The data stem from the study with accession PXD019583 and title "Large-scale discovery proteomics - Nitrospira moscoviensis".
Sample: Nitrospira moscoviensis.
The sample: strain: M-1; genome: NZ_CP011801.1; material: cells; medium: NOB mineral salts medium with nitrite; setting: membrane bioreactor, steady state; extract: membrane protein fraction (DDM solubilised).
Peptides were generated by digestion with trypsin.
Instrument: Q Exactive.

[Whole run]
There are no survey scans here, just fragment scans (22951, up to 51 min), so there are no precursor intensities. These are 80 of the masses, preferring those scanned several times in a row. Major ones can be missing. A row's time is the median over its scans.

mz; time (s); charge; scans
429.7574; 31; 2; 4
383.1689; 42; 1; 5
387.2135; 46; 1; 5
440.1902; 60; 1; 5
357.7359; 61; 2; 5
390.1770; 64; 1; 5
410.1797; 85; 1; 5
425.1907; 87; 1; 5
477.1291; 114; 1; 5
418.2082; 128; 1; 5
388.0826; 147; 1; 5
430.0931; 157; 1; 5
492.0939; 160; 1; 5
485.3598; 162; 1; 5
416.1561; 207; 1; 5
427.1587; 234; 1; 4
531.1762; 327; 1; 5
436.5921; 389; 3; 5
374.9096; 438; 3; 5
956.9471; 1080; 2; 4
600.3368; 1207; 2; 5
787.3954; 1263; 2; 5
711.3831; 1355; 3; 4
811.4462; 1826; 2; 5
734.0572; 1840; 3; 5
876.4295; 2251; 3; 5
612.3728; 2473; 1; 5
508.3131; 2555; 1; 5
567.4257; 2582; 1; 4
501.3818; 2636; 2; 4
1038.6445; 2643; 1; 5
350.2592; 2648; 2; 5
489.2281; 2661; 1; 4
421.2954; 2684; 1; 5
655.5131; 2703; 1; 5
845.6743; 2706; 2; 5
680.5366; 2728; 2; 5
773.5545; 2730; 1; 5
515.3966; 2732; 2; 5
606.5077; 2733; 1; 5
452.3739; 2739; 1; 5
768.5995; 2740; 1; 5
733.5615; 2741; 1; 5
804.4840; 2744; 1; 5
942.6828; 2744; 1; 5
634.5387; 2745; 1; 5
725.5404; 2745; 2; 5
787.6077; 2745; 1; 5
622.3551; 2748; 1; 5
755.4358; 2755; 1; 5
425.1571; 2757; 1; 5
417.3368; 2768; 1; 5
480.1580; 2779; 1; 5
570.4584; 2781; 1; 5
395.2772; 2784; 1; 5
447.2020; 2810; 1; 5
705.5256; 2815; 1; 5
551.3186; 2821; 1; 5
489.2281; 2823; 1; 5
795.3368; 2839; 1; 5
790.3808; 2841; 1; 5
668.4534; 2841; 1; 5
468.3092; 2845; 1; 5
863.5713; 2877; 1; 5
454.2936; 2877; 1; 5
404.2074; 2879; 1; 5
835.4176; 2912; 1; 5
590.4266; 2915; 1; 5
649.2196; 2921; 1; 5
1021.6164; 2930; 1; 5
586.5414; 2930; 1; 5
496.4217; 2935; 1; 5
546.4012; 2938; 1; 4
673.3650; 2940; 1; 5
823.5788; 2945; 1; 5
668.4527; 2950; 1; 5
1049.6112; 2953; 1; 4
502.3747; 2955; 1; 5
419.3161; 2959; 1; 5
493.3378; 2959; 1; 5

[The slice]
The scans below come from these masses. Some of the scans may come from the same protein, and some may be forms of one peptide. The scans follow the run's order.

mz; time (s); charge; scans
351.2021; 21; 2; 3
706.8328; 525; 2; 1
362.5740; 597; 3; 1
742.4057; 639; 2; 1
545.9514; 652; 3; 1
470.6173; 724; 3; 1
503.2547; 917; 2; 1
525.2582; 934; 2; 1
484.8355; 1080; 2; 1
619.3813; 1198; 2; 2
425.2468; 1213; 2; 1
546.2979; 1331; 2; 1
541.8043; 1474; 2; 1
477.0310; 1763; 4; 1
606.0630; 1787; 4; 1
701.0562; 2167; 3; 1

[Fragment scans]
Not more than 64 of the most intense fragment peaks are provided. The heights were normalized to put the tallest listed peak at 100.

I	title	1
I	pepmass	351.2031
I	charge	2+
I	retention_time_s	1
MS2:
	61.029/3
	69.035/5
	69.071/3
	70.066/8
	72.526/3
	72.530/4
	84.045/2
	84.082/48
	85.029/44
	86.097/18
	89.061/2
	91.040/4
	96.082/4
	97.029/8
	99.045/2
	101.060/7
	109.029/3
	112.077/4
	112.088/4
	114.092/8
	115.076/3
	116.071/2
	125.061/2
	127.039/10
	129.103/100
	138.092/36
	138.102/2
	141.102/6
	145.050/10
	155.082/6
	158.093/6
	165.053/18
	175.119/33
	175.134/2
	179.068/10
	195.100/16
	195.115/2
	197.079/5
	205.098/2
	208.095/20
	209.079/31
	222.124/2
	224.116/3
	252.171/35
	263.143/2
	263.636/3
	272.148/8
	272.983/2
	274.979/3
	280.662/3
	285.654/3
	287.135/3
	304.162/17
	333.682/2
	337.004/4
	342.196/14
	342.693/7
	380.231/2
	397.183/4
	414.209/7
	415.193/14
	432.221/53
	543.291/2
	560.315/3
Matches:
1) VIGGAER, probability 0.40
Fragment ions:
m/z 175.119: y_1
m/z 304.162: y_2
m/z 432.221: y_4
m/z 158.093: y_1-NH3
m/z 287.135: y_2-NH3
m/z 414.209: y_4-H2O
m/z 415.193: y_4-NH3
m/z 252.171: b_3-H2O
m/z 380.231: b_5-H2O
m/z 342.196: p-H2O 2+
m/z 342.693: p-NH3 2+
m/z 84.045: imm(E-H2O)
m/z 86.097: imm(L/I)
m/z 112.088: imm(R-NH3)

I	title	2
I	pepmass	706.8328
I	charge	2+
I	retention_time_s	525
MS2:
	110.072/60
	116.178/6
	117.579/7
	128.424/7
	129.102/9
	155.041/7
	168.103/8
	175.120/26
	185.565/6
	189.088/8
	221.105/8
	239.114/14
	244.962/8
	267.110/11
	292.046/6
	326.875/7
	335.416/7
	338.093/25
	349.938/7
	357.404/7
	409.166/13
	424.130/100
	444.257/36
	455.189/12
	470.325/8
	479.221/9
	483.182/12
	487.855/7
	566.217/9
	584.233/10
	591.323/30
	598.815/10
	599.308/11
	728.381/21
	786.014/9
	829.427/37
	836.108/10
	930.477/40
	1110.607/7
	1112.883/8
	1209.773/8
Matches:
1) SEEHTTHFPATR, probability 0.99
Fragment ions:
m/z 175.120: y_1
m/z 444.257: y_4
m/z 591.323: y_5
m/z 728.381: y_6
m/z 829.427: y_7
m/z 930.477: y_8
m/z 483.182: b_4
m/z 584.233: b_5
m/z 566.217: b_5-H2O
m/z 189.088: a_2
m/z 455.189: a_4
m/z 239.114: internal-HT
m/z 267.110: internal-EH
m/z 110.072: imm(H)

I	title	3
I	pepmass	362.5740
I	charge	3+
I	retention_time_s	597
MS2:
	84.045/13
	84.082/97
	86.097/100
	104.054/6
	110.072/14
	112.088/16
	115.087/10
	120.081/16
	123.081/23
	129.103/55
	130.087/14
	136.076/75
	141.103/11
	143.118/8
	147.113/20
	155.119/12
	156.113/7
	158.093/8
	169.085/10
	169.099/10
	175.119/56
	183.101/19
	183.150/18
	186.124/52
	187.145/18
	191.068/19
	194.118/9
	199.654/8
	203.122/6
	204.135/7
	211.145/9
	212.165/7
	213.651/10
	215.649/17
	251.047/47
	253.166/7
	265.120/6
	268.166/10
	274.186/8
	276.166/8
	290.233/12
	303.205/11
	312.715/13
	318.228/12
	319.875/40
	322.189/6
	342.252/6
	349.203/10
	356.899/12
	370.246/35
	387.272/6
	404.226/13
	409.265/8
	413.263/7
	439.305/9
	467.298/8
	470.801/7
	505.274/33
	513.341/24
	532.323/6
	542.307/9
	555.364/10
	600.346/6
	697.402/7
Matches: unknown

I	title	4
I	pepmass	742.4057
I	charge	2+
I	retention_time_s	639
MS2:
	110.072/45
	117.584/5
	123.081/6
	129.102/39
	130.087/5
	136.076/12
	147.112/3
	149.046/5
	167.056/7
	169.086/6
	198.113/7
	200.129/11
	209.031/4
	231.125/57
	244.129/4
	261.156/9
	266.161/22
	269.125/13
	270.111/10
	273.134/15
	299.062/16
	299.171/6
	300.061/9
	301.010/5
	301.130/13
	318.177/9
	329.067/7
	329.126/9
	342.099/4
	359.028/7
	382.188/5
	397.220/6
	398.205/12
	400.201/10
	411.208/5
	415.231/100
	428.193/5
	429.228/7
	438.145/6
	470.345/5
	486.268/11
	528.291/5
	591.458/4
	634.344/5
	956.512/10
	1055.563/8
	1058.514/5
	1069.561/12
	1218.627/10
Matches:
1) KHYVTAANLAPGNK, probability 0.99
Fragment ions:
m/z 147.112: y_1
m/z 261.156: y_2
m/z 318.177: y_3
m/z 415.231: y_4
m/z 486.268: y_5
m/z 956.512: y_10
m/z 1218.627: y_12
m/z 266.161: b_2
m/z 429.228: b_3
m/z 528.291: b_4
m/z 1069.561: b_10
m/z 129.102: y_1-H2O
m/z 130.087: y_1-NH3
m/z 244.129: y_2-NH3
m/z 397.220: y_4-H2O
m/z 398.205: y_4-NH3
m/z 411.208: b_3-H2O
m/z 269.125: internal-PGN
m/z 273.134: internal-HY-CO
m/z 299.171: internal-ANL
m/z 301.130: internal-HY
m/z 400.201: internal-HYV
m/z 110.072: imm(H)
m/z 136.076: imm(Y)

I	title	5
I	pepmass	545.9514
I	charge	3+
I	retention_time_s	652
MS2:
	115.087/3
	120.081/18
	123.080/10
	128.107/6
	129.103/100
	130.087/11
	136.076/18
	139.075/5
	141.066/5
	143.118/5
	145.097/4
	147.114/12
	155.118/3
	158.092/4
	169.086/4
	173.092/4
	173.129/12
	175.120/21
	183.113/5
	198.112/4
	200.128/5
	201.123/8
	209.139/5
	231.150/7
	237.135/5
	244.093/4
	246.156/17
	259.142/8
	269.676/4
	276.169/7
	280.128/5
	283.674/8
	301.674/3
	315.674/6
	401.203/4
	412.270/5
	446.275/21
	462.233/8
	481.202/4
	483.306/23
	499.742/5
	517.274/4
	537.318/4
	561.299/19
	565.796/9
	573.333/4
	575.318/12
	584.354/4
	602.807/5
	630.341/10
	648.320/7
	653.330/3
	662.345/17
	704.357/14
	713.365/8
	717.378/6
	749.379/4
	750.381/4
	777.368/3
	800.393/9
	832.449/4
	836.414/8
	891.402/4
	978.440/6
Matches: no reliable match

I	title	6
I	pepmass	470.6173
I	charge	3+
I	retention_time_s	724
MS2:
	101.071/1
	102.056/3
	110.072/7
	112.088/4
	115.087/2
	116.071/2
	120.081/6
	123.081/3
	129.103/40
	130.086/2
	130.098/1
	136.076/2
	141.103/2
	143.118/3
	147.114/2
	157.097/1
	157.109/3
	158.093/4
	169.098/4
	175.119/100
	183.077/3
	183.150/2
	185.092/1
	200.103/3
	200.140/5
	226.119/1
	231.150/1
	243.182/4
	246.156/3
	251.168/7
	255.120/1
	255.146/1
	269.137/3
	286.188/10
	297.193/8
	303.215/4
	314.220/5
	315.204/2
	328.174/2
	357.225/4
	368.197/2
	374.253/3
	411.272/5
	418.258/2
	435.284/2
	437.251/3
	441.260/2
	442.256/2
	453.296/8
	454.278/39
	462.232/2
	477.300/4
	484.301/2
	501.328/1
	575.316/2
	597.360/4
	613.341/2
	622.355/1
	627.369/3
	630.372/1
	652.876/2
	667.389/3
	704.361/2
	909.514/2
Matches:
1) AQTRPLIEGIRR, probability 0.99
Fragment ions:
m/z 175.119: y_1
m/z 501.328: y_4
m/z 251.168: y_4 2+
m/z 630.372: y_5
m/z 477.300: y_8 2+
m/z 200.103: b_2
m/z 667.389: b_6
m/z 909.514: b_8
m/z 157.109: y_1-H2O
m/z 158.093: y_1-NH3
m/z 484.301: y_4-NH3
m/z 613.341: y_5-NH3
m/z 597.360: y_10-NH3 2+
m/z 183.077: b_2-NH3
m/z 101.071: imm(Q)
m/z 102.056: imm(E)
m/z 112.088: imm(R-NH3)

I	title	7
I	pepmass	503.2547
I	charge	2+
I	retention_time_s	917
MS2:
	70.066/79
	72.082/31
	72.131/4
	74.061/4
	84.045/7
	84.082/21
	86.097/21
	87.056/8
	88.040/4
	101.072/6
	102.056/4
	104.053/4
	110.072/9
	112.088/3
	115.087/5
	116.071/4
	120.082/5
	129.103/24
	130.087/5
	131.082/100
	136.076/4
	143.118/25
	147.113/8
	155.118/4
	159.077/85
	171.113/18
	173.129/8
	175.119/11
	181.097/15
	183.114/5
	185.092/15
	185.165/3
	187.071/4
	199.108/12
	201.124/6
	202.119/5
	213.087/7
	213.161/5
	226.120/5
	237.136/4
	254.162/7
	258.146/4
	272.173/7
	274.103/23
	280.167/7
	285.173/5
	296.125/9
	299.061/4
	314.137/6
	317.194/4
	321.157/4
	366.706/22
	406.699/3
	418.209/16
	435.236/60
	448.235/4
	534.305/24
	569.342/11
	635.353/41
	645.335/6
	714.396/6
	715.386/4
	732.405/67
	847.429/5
Matches:
1) SADPTVPRY, probability 0.99
Fragment ions:
m/z 435.236: y_3
m/z 534.305: y_4
m/z 635.353: y_5
m/z 732.405: y_6
m/z 366.706: y_6 2+
m/z 847.429: y_7
m/z 159.077: b_2
m/z 274.103: b_3
m/z 321.157: y_2-NH3
m/z 418.209: y_3-NH3
m/z 714.396: y_6-H2O
m/z 131.082: a_2
m/z 171.113: internal-PT-CO
m/z 173.129: internal-TV-CO
m/z 181.097: internal-PT-H2O
m/z 183.114: internal-TV-H2O
m/z 185.092: internal-DP-CO
m/z 187.071: internal-AD
m/z 199.108: internal-PT
m/z 201.124: internal-TV
m/z 213.087: internal-DP
m/z 254.162: internal-PR
m/z 296.125: internal-DPT-H2O
m/z 314.137: internal-DPT
m/z 70.066: imm(P)
m/z 72.082: imm(V)
m/z 74.061: imm(T)
m/z 88.040: imm(D)
m/z 112.088: imm(R-NH3)
m/z 136.076: imm(Y)

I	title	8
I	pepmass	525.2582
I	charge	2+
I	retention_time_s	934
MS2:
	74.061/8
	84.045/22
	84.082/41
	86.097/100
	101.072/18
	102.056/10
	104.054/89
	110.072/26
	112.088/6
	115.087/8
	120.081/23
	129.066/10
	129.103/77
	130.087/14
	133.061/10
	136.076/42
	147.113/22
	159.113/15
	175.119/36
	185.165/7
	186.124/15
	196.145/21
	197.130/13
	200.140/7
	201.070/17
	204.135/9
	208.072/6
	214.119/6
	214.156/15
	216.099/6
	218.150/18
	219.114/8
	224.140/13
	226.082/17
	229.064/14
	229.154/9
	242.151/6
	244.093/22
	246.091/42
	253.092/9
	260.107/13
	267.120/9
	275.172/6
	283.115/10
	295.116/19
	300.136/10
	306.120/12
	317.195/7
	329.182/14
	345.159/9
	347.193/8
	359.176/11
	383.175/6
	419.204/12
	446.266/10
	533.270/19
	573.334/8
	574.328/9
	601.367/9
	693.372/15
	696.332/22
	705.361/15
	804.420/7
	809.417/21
Matches:
1) MNVMQVEAK, probability 0.90
Fragment ions:
m/z 147.113: y_1
m/z 218.150: y_2
m/z 347.193: y_3
m/z 446.266: y_4
m/z 705.361: y_6
m/z 246.091: b_2
m/z 345.159: b_3
m/z 129.103: y_1-H2O
m/z 130.087: y_1-NH3
m/z 200.140: y_2-H2O
m/z 329.182: y_3-H2O
m/z 229.064: b_2-NH3
m/z 359.176: internal-VMQ
m/z 84.045: imm(E-H2O)
m/z 84.082: imm(K-NH3)
m/z 101.072: imm(Q)
m/z 102.056: imm(E)
m/z 104.054: imm(M)
Likely co-fragmented peptide: QLLYSEAAR, charge 2, m/z 525.78; its peaks: y_1 175.119, b_2 242.151, y_3 317.195, y_5 533.270, y_6 696.332, y_7 809.417

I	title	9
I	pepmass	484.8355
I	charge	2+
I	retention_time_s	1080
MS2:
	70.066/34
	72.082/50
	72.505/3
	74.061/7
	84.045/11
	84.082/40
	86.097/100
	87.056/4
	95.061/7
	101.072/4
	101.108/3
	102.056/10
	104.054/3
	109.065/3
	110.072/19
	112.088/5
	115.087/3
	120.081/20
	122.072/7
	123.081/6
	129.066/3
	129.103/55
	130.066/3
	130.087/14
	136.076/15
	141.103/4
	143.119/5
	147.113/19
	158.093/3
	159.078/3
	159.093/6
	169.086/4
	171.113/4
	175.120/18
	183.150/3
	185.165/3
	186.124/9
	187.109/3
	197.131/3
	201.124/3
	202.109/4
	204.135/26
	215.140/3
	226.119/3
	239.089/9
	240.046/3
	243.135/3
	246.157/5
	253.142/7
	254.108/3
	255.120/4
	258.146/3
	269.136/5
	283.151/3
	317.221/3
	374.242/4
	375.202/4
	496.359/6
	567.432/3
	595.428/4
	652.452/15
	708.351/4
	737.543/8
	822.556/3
Matches:
1) RIILVGLGK, probability 0.99
Fragment ions:
m/z 147.113: y_1
m/z 204.135: y_2
m/z 317.221: y_3
m/z 374.242: y_4
m/z 496.359: b_4
m/z 595.428: b_5
m/z 652.452: b_6
m/z 822.556: b_8
m/z 129.103: y_1-H2O
m/z 130.087: y_1-NH3
m/z 186.124: y_2-H2O
m/z 187.109: y_2-NH3
m/z 567.432: a_5
m/z 72.082: imm(V)
m/z 84.082: imm(K-NH3)
m/z 86.097: imm(L/I)
m/z 101.108: imm(K)
m/z 112.088: imm(R-NH3)

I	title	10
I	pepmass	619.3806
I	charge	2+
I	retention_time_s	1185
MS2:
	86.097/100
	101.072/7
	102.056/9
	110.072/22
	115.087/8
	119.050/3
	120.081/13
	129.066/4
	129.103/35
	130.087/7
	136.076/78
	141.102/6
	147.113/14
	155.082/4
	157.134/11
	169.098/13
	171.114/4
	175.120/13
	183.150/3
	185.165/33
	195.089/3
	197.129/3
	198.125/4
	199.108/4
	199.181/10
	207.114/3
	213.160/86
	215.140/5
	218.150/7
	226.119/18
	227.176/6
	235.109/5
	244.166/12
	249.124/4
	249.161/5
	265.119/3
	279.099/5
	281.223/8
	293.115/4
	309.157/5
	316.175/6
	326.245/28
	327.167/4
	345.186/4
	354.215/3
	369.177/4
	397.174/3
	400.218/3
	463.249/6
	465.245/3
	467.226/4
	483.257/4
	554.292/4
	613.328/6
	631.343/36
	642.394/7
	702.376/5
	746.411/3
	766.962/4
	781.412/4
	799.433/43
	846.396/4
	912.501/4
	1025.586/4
Matches:
1) IVILPAPAGTSAK, probability 0.99
Fragment ions:
m/z 147.113: y_1
m/z 218.150: y_2
m/z 463.249: y_5
m/z 631.343: y_7
m/z 316.175: y_7 2+
m/z 702.376: y_8
m/z 799.433: y_9
m/z 400.218: y_9 2+
m/z 213.160: b_2
m/z 326.245: b_3
m/z 129.103: y_1-H2O
m/z 130.087: y_1-NH3
m/z 613.328: y_7-H2O
m/z 781.412: y_9-H2O
m/z 185.165: a_2
m/z 101.072: internal-AG-CO
m/z 129.066: internal-AG
m/z 141.102: internal-PA-CO
m/z 169.098: internal-PA
m/z 199.181: internal-IL-CO
m/z 226.119: internal-PAG
m/z 227.176: internal-IL
m/z 327.167: internal-PAGT
m/z 86.097: imm(L/I)

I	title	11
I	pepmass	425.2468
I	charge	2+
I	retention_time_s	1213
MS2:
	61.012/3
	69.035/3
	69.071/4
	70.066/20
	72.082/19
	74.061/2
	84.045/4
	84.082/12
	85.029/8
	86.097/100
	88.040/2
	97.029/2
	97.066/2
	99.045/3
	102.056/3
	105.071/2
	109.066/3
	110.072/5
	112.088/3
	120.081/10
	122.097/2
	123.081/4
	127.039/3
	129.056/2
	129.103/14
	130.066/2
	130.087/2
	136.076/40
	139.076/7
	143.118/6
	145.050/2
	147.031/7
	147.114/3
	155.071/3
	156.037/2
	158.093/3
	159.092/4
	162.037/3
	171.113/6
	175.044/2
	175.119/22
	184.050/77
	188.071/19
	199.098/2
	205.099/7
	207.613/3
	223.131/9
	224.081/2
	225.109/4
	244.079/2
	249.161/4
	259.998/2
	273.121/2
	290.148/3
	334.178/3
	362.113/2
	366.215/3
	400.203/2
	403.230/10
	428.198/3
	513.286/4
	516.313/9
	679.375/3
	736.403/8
Matches:
1) LGYLLDR, probability 0.99
Fragment ions:
m/z 175.119: y_1
m/z 290.148: y_2
m/z 403.230: y_3
m/z 516.313: y_4
m/z 679.375: y_5
m/z 736.403: y_6
m/z 171.113: b_2
m/z 334.178: b_3
m/z 158.093: y_1-NH3
m/z 273.121: y_2-NH3
m/z 143.118: a_2
m/z 86.097: imm(L/I)
m/z 88.040: imm(D)
m/z 112.088: imm(R-NH3)
m/z 136.076: imm(Y)

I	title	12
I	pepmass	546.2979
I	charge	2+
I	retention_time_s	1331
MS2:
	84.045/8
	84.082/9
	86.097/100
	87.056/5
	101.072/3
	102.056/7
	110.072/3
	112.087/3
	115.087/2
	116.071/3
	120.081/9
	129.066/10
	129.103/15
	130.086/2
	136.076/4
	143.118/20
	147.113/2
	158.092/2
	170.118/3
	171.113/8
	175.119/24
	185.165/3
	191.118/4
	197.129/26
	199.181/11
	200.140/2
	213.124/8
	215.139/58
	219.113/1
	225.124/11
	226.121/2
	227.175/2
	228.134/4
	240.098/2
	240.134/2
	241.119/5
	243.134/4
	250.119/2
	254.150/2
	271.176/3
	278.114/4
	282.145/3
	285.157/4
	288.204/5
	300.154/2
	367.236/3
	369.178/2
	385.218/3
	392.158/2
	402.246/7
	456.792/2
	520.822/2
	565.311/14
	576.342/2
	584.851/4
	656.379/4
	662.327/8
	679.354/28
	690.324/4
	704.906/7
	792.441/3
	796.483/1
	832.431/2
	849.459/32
Matches:
1) EIGLNYNIR, probability 0.99
Fragment ions:
m/z 175.119: y_1
m/z 288.204: y_2
m/z 402.246: y_3
m/z 565.311: y_4
m/z 679.354: y_5
m/z 792.441: y_6
m/z 849.459: y_7
m/z 243.134: b_2
m/z 300.154: b_3
m/z 158.092: y_1-NH3
m/z 271.176: y_2-NH3
m/z 385.218: y_3-NH3
m/z 662.327: y_5-NH3
m/z 832.431: y_7-NH3
m/z 225.124: b_2-H2O
m/z 282.145: b_3-H2O
m/z 102.056: a_1
m/z 215.139: a_2
m/z 143.118: internal-IG-CO
m/z 171.113: internal-IG
m/z 200.140: internal-LN-CO
m/z 228.134: internal-LN
m/z 250.119: internal-NY-CO
m/z 278.114: internal-NY
m/z 285.157: internal-GLN
m/z 392.158: internal-NYN
m/z 84.045: imm(E-H2O)
m/z 86.097: imm(L/I)
m/z 87.056: imm(N)
m/z 112.087: imm(R-NH3)
m/z 136.076: imm(Y)

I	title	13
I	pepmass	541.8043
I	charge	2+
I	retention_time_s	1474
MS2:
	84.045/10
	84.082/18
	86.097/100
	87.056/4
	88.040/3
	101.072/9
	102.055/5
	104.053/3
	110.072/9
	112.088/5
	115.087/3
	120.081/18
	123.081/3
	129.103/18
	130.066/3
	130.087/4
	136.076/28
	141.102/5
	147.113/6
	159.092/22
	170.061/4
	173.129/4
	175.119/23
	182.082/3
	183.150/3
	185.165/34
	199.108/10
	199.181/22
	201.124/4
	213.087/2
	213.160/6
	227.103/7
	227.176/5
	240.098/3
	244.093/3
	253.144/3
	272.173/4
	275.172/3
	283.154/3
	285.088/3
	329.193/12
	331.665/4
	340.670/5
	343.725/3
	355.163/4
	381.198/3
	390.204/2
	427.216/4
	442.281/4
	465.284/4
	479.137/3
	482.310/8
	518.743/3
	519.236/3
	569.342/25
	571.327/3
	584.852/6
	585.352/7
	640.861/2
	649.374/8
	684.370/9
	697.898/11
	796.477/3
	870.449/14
Matches:
1) VIWDSPPLR, probability 0.99
Fragment ions:
m/z 175.119: y_1
m/z 482.310: y_4
m/z 569.342: y_5
m/z 684.370: y_6
m/z 870.449: y_7
m/z 213.160: b_2
m/z 465.284: y_4-NH3
m/z 427.216: y_7-NH3 2+
m/z 185.165: a_2
m/z 86.097: imm(L/I)
m/z 88.040: imm(D)
m/z 112.088: imm(R-NH3)
m/z 159.092: imm(W)

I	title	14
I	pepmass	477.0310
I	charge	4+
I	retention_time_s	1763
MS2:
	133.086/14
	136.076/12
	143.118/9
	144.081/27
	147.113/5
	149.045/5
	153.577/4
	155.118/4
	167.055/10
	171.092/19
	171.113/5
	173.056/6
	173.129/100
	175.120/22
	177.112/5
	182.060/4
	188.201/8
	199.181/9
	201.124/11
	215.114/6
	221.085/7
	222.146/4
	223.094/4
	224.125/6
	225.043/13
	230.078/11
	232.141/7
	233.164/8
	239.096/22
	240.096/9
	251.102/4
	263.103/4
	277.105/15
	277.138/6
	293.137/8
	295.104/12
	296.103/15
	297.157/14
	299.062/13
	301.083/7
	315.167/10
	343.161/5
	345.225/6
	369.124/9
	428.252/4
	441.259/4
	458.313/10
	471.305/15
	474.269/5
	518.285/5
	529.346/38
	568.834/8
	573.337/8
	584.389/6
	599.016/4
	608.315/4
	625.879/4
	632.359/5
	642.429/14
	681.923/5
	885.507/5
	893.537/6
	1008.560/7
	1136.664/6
Matches:
1) SLGDGILIKDNHLALLGR, probability 0.99
Fragment ions:
m/z 175.120: y_1
m/z 232.141: y_2
m/z 345.225: y_3
m/z 458.313: y_4
m/z 529.346: y_5
m/z 642.429: y_6
m/z 893.537: y_8
m/z 1008.560: y_9
m/z 1136.664: y_10
m/z 568.834: y_10 2+
m/z 681.923: y_12 2+
m/z 201.124: b_2
m/z 215.114: y_2-NH3
m/z 173.129: a_2
m/z 230.078: internal-GDG
m/z 343.161: internal-LGDG

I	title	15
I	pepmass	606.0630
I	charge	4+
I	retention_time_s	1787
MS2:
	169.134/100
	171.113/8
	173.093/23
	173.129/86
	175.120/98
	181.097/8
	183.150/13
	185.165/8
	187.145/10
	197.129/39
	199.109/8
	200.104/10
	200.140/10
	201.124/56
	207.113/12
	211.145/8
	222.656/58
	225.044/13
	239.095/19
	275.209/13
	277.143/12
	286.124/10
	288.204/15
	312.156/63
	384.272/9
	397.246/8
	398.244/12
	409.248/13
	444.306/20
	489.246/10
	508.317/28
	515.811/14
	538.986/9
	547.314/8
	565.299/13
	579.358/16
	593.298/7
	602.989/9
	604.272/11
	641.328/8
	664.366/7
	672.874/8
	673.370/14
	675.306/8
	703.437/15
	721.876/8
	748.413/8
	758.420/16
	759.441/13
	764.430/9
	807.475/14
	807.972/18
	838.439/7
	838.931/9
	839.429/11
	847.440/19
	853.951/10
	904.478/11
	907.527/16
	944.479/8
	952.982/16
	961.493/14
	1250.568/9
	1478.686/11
Matches:
1) ATMPVDISFDQADRLTTDIRR, probability 0.90
Fragment ions:
m/z 175.120: y_1
m/z 444.306: y_3
m/z 222.656: y_3 2+
m/z 515.811: y_8 2+
m/z 672.874: y_11 2+
m/z 847.440: y_14 2+
m/z 565.299: y_14 3+
m/z 602.989: y_15 3+
m/z 961.493: y_16 2+
m/z 641.328: y_16 3+
m/z 173.093: b_2
m/z 664.366: y_11-NH3 2+
m/z 721.876: y_12-NH3 2+
m/z 838.439: y_14-H2O 2+
m/z 838.931: y_14-NH3 2+
m/z 952.982: y_16-NH3 2+
m/z 286.124: b_3-H2O
m/z 312.156: internal-PVD
m/z 839.429: y_14-NH3 2+ isotope

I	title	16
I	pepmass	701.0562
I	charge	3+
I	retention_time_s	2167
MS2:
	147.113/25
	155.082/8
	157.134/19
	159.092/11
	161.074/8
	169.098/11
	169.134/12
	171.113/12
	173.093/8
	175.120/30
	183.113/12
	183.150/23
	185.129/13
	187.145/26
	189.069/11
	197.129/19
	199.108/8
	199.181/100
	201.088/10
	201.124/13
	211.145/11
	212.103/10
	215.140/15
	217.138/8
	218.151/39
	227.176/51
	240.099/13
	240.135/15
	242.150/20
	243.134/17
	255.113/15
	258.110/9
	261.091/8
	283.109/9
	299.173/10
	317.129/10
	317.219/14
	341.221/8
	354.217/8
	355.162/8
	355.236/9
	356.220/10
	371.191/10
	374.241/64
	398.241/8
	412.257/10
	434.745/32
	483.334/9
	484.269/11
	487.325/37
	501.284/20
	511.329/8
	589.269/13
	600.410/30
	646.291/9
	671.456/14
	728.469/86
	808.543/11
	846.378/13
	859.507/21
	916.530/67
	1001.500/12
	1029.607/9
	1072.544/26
Matches:
1) ILEQKEMEALGMGALLGVAK, probability 0.99
Fragment ions:
m/z 147.113: y_1
m/z 218.151: y_2
m/z 317.219: y_3
m/z 374.241: y_4
m/z 487.325: y_5
m/z 600.410: y_6
m/z 728.469: y_8
m/z 859.507: y_9
m/z 916.530: y_10
m/z 1029.607: y_11
m/z 227.176: b_2
m/z 356.220: b_3
m/z 1001.500: b_8
m/z 1072.544: b_9
m/z 201.124: y_2-NH3
m/z 199.181: a_2
m/z 157.134: internal-AL-CO
m/z 161.074: internal-GM-CO
m/z 171.113: internal-LG
m/z 173.093: internal-EA-CO
m/z 185.129: internal-AL
m/z 189.069: internal-GM
m/z 201.088: internal-EA
m/z 215.140: internal-LE-CO
m/z 240.099: internal-EQ-H2O
m/z 242.150: internal-ALG
m/z 243.134: internal-LE
m/z 258.110: internal-EQ
m/z 261.091: internal-EM
m/z 317.129: internal-GMGA
m/z 341.221: internal-LGVA
m/z 355.236: internal-GALL
m/z 371.191: internal-LEQ

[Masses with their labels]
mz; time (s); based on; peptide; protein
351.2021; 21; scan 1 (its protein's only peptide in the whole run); VIGGAER (only a guess); Putative Phosphatidylinositol N-acetylglucosaminyltransferase (A0A0K2GB98), if the peptide is right (rests on one peptide)
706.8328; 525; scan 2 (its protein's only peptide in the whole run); SEEHTTHFPATR; UPF0114 protein NITMOv2_0509 (A0A0K2G7P5) (rests on one peptide)
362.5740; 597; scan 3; not assigned; -
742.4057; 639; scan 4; KHYVTAANLAPGNK; Uncharacterized protein (A0A0K2GCT6)
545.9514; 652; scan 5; not assigned; -
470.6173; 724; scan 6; AQTRPLIEGIRR; pepA
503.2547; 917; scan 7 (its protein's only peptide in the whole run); SADPTVPRY; Lipoprotein (A0A0K2G9C8) (rests on one peptide)
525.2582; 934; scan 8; MNVMQVEAK; pepA
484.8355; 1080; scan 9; RIILVGLGK; pepA
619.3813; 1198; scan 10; IVILPAPAGTSAK; Uncharacterized protein (A0A0K2GCT6)
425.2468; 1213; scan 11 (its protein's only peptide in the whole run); LGYLLDR; Uncharacterized protein (A0A0K2GFZ0) (rests on one peptide)
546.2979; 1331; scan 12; EIGLNYNIR; Uncharacterized protein (A0A0K2GCT6)
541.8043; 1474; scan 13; VIWDSPPLR; Uncharacterized protein (A0A0K2GCT6)
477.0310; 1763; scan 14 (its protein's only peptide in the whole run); SLGDGILIKDNHLALLGR; nadC (rests on one peptide)
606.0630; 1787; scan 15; ATMPVDISFDQADRLTTDIRR; Putative Heavy metal efflux pump, CzcA family, Acriflavine resistance protein B (A0A0K2GCY9)
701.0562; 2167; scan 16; ILEQKEMEALGMGALLGVAK; pepA

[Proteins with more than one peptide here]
- Scans 4, 10, 12 and 13: 4 peptides of Uncharacterized protein (NITMOv2_2263, A0A0K2GCT6). These scans cover residues 30-42 and 98-129 of its 142 residues.
- Scans 6, 8, 9 and 16: 4 peptides of Probable cytosol aminopeptidase (pepA, A0A0K2G6Y2). These scans cover residues 1-9, 76-84, 167-178 and 222-241 of its 502 residues.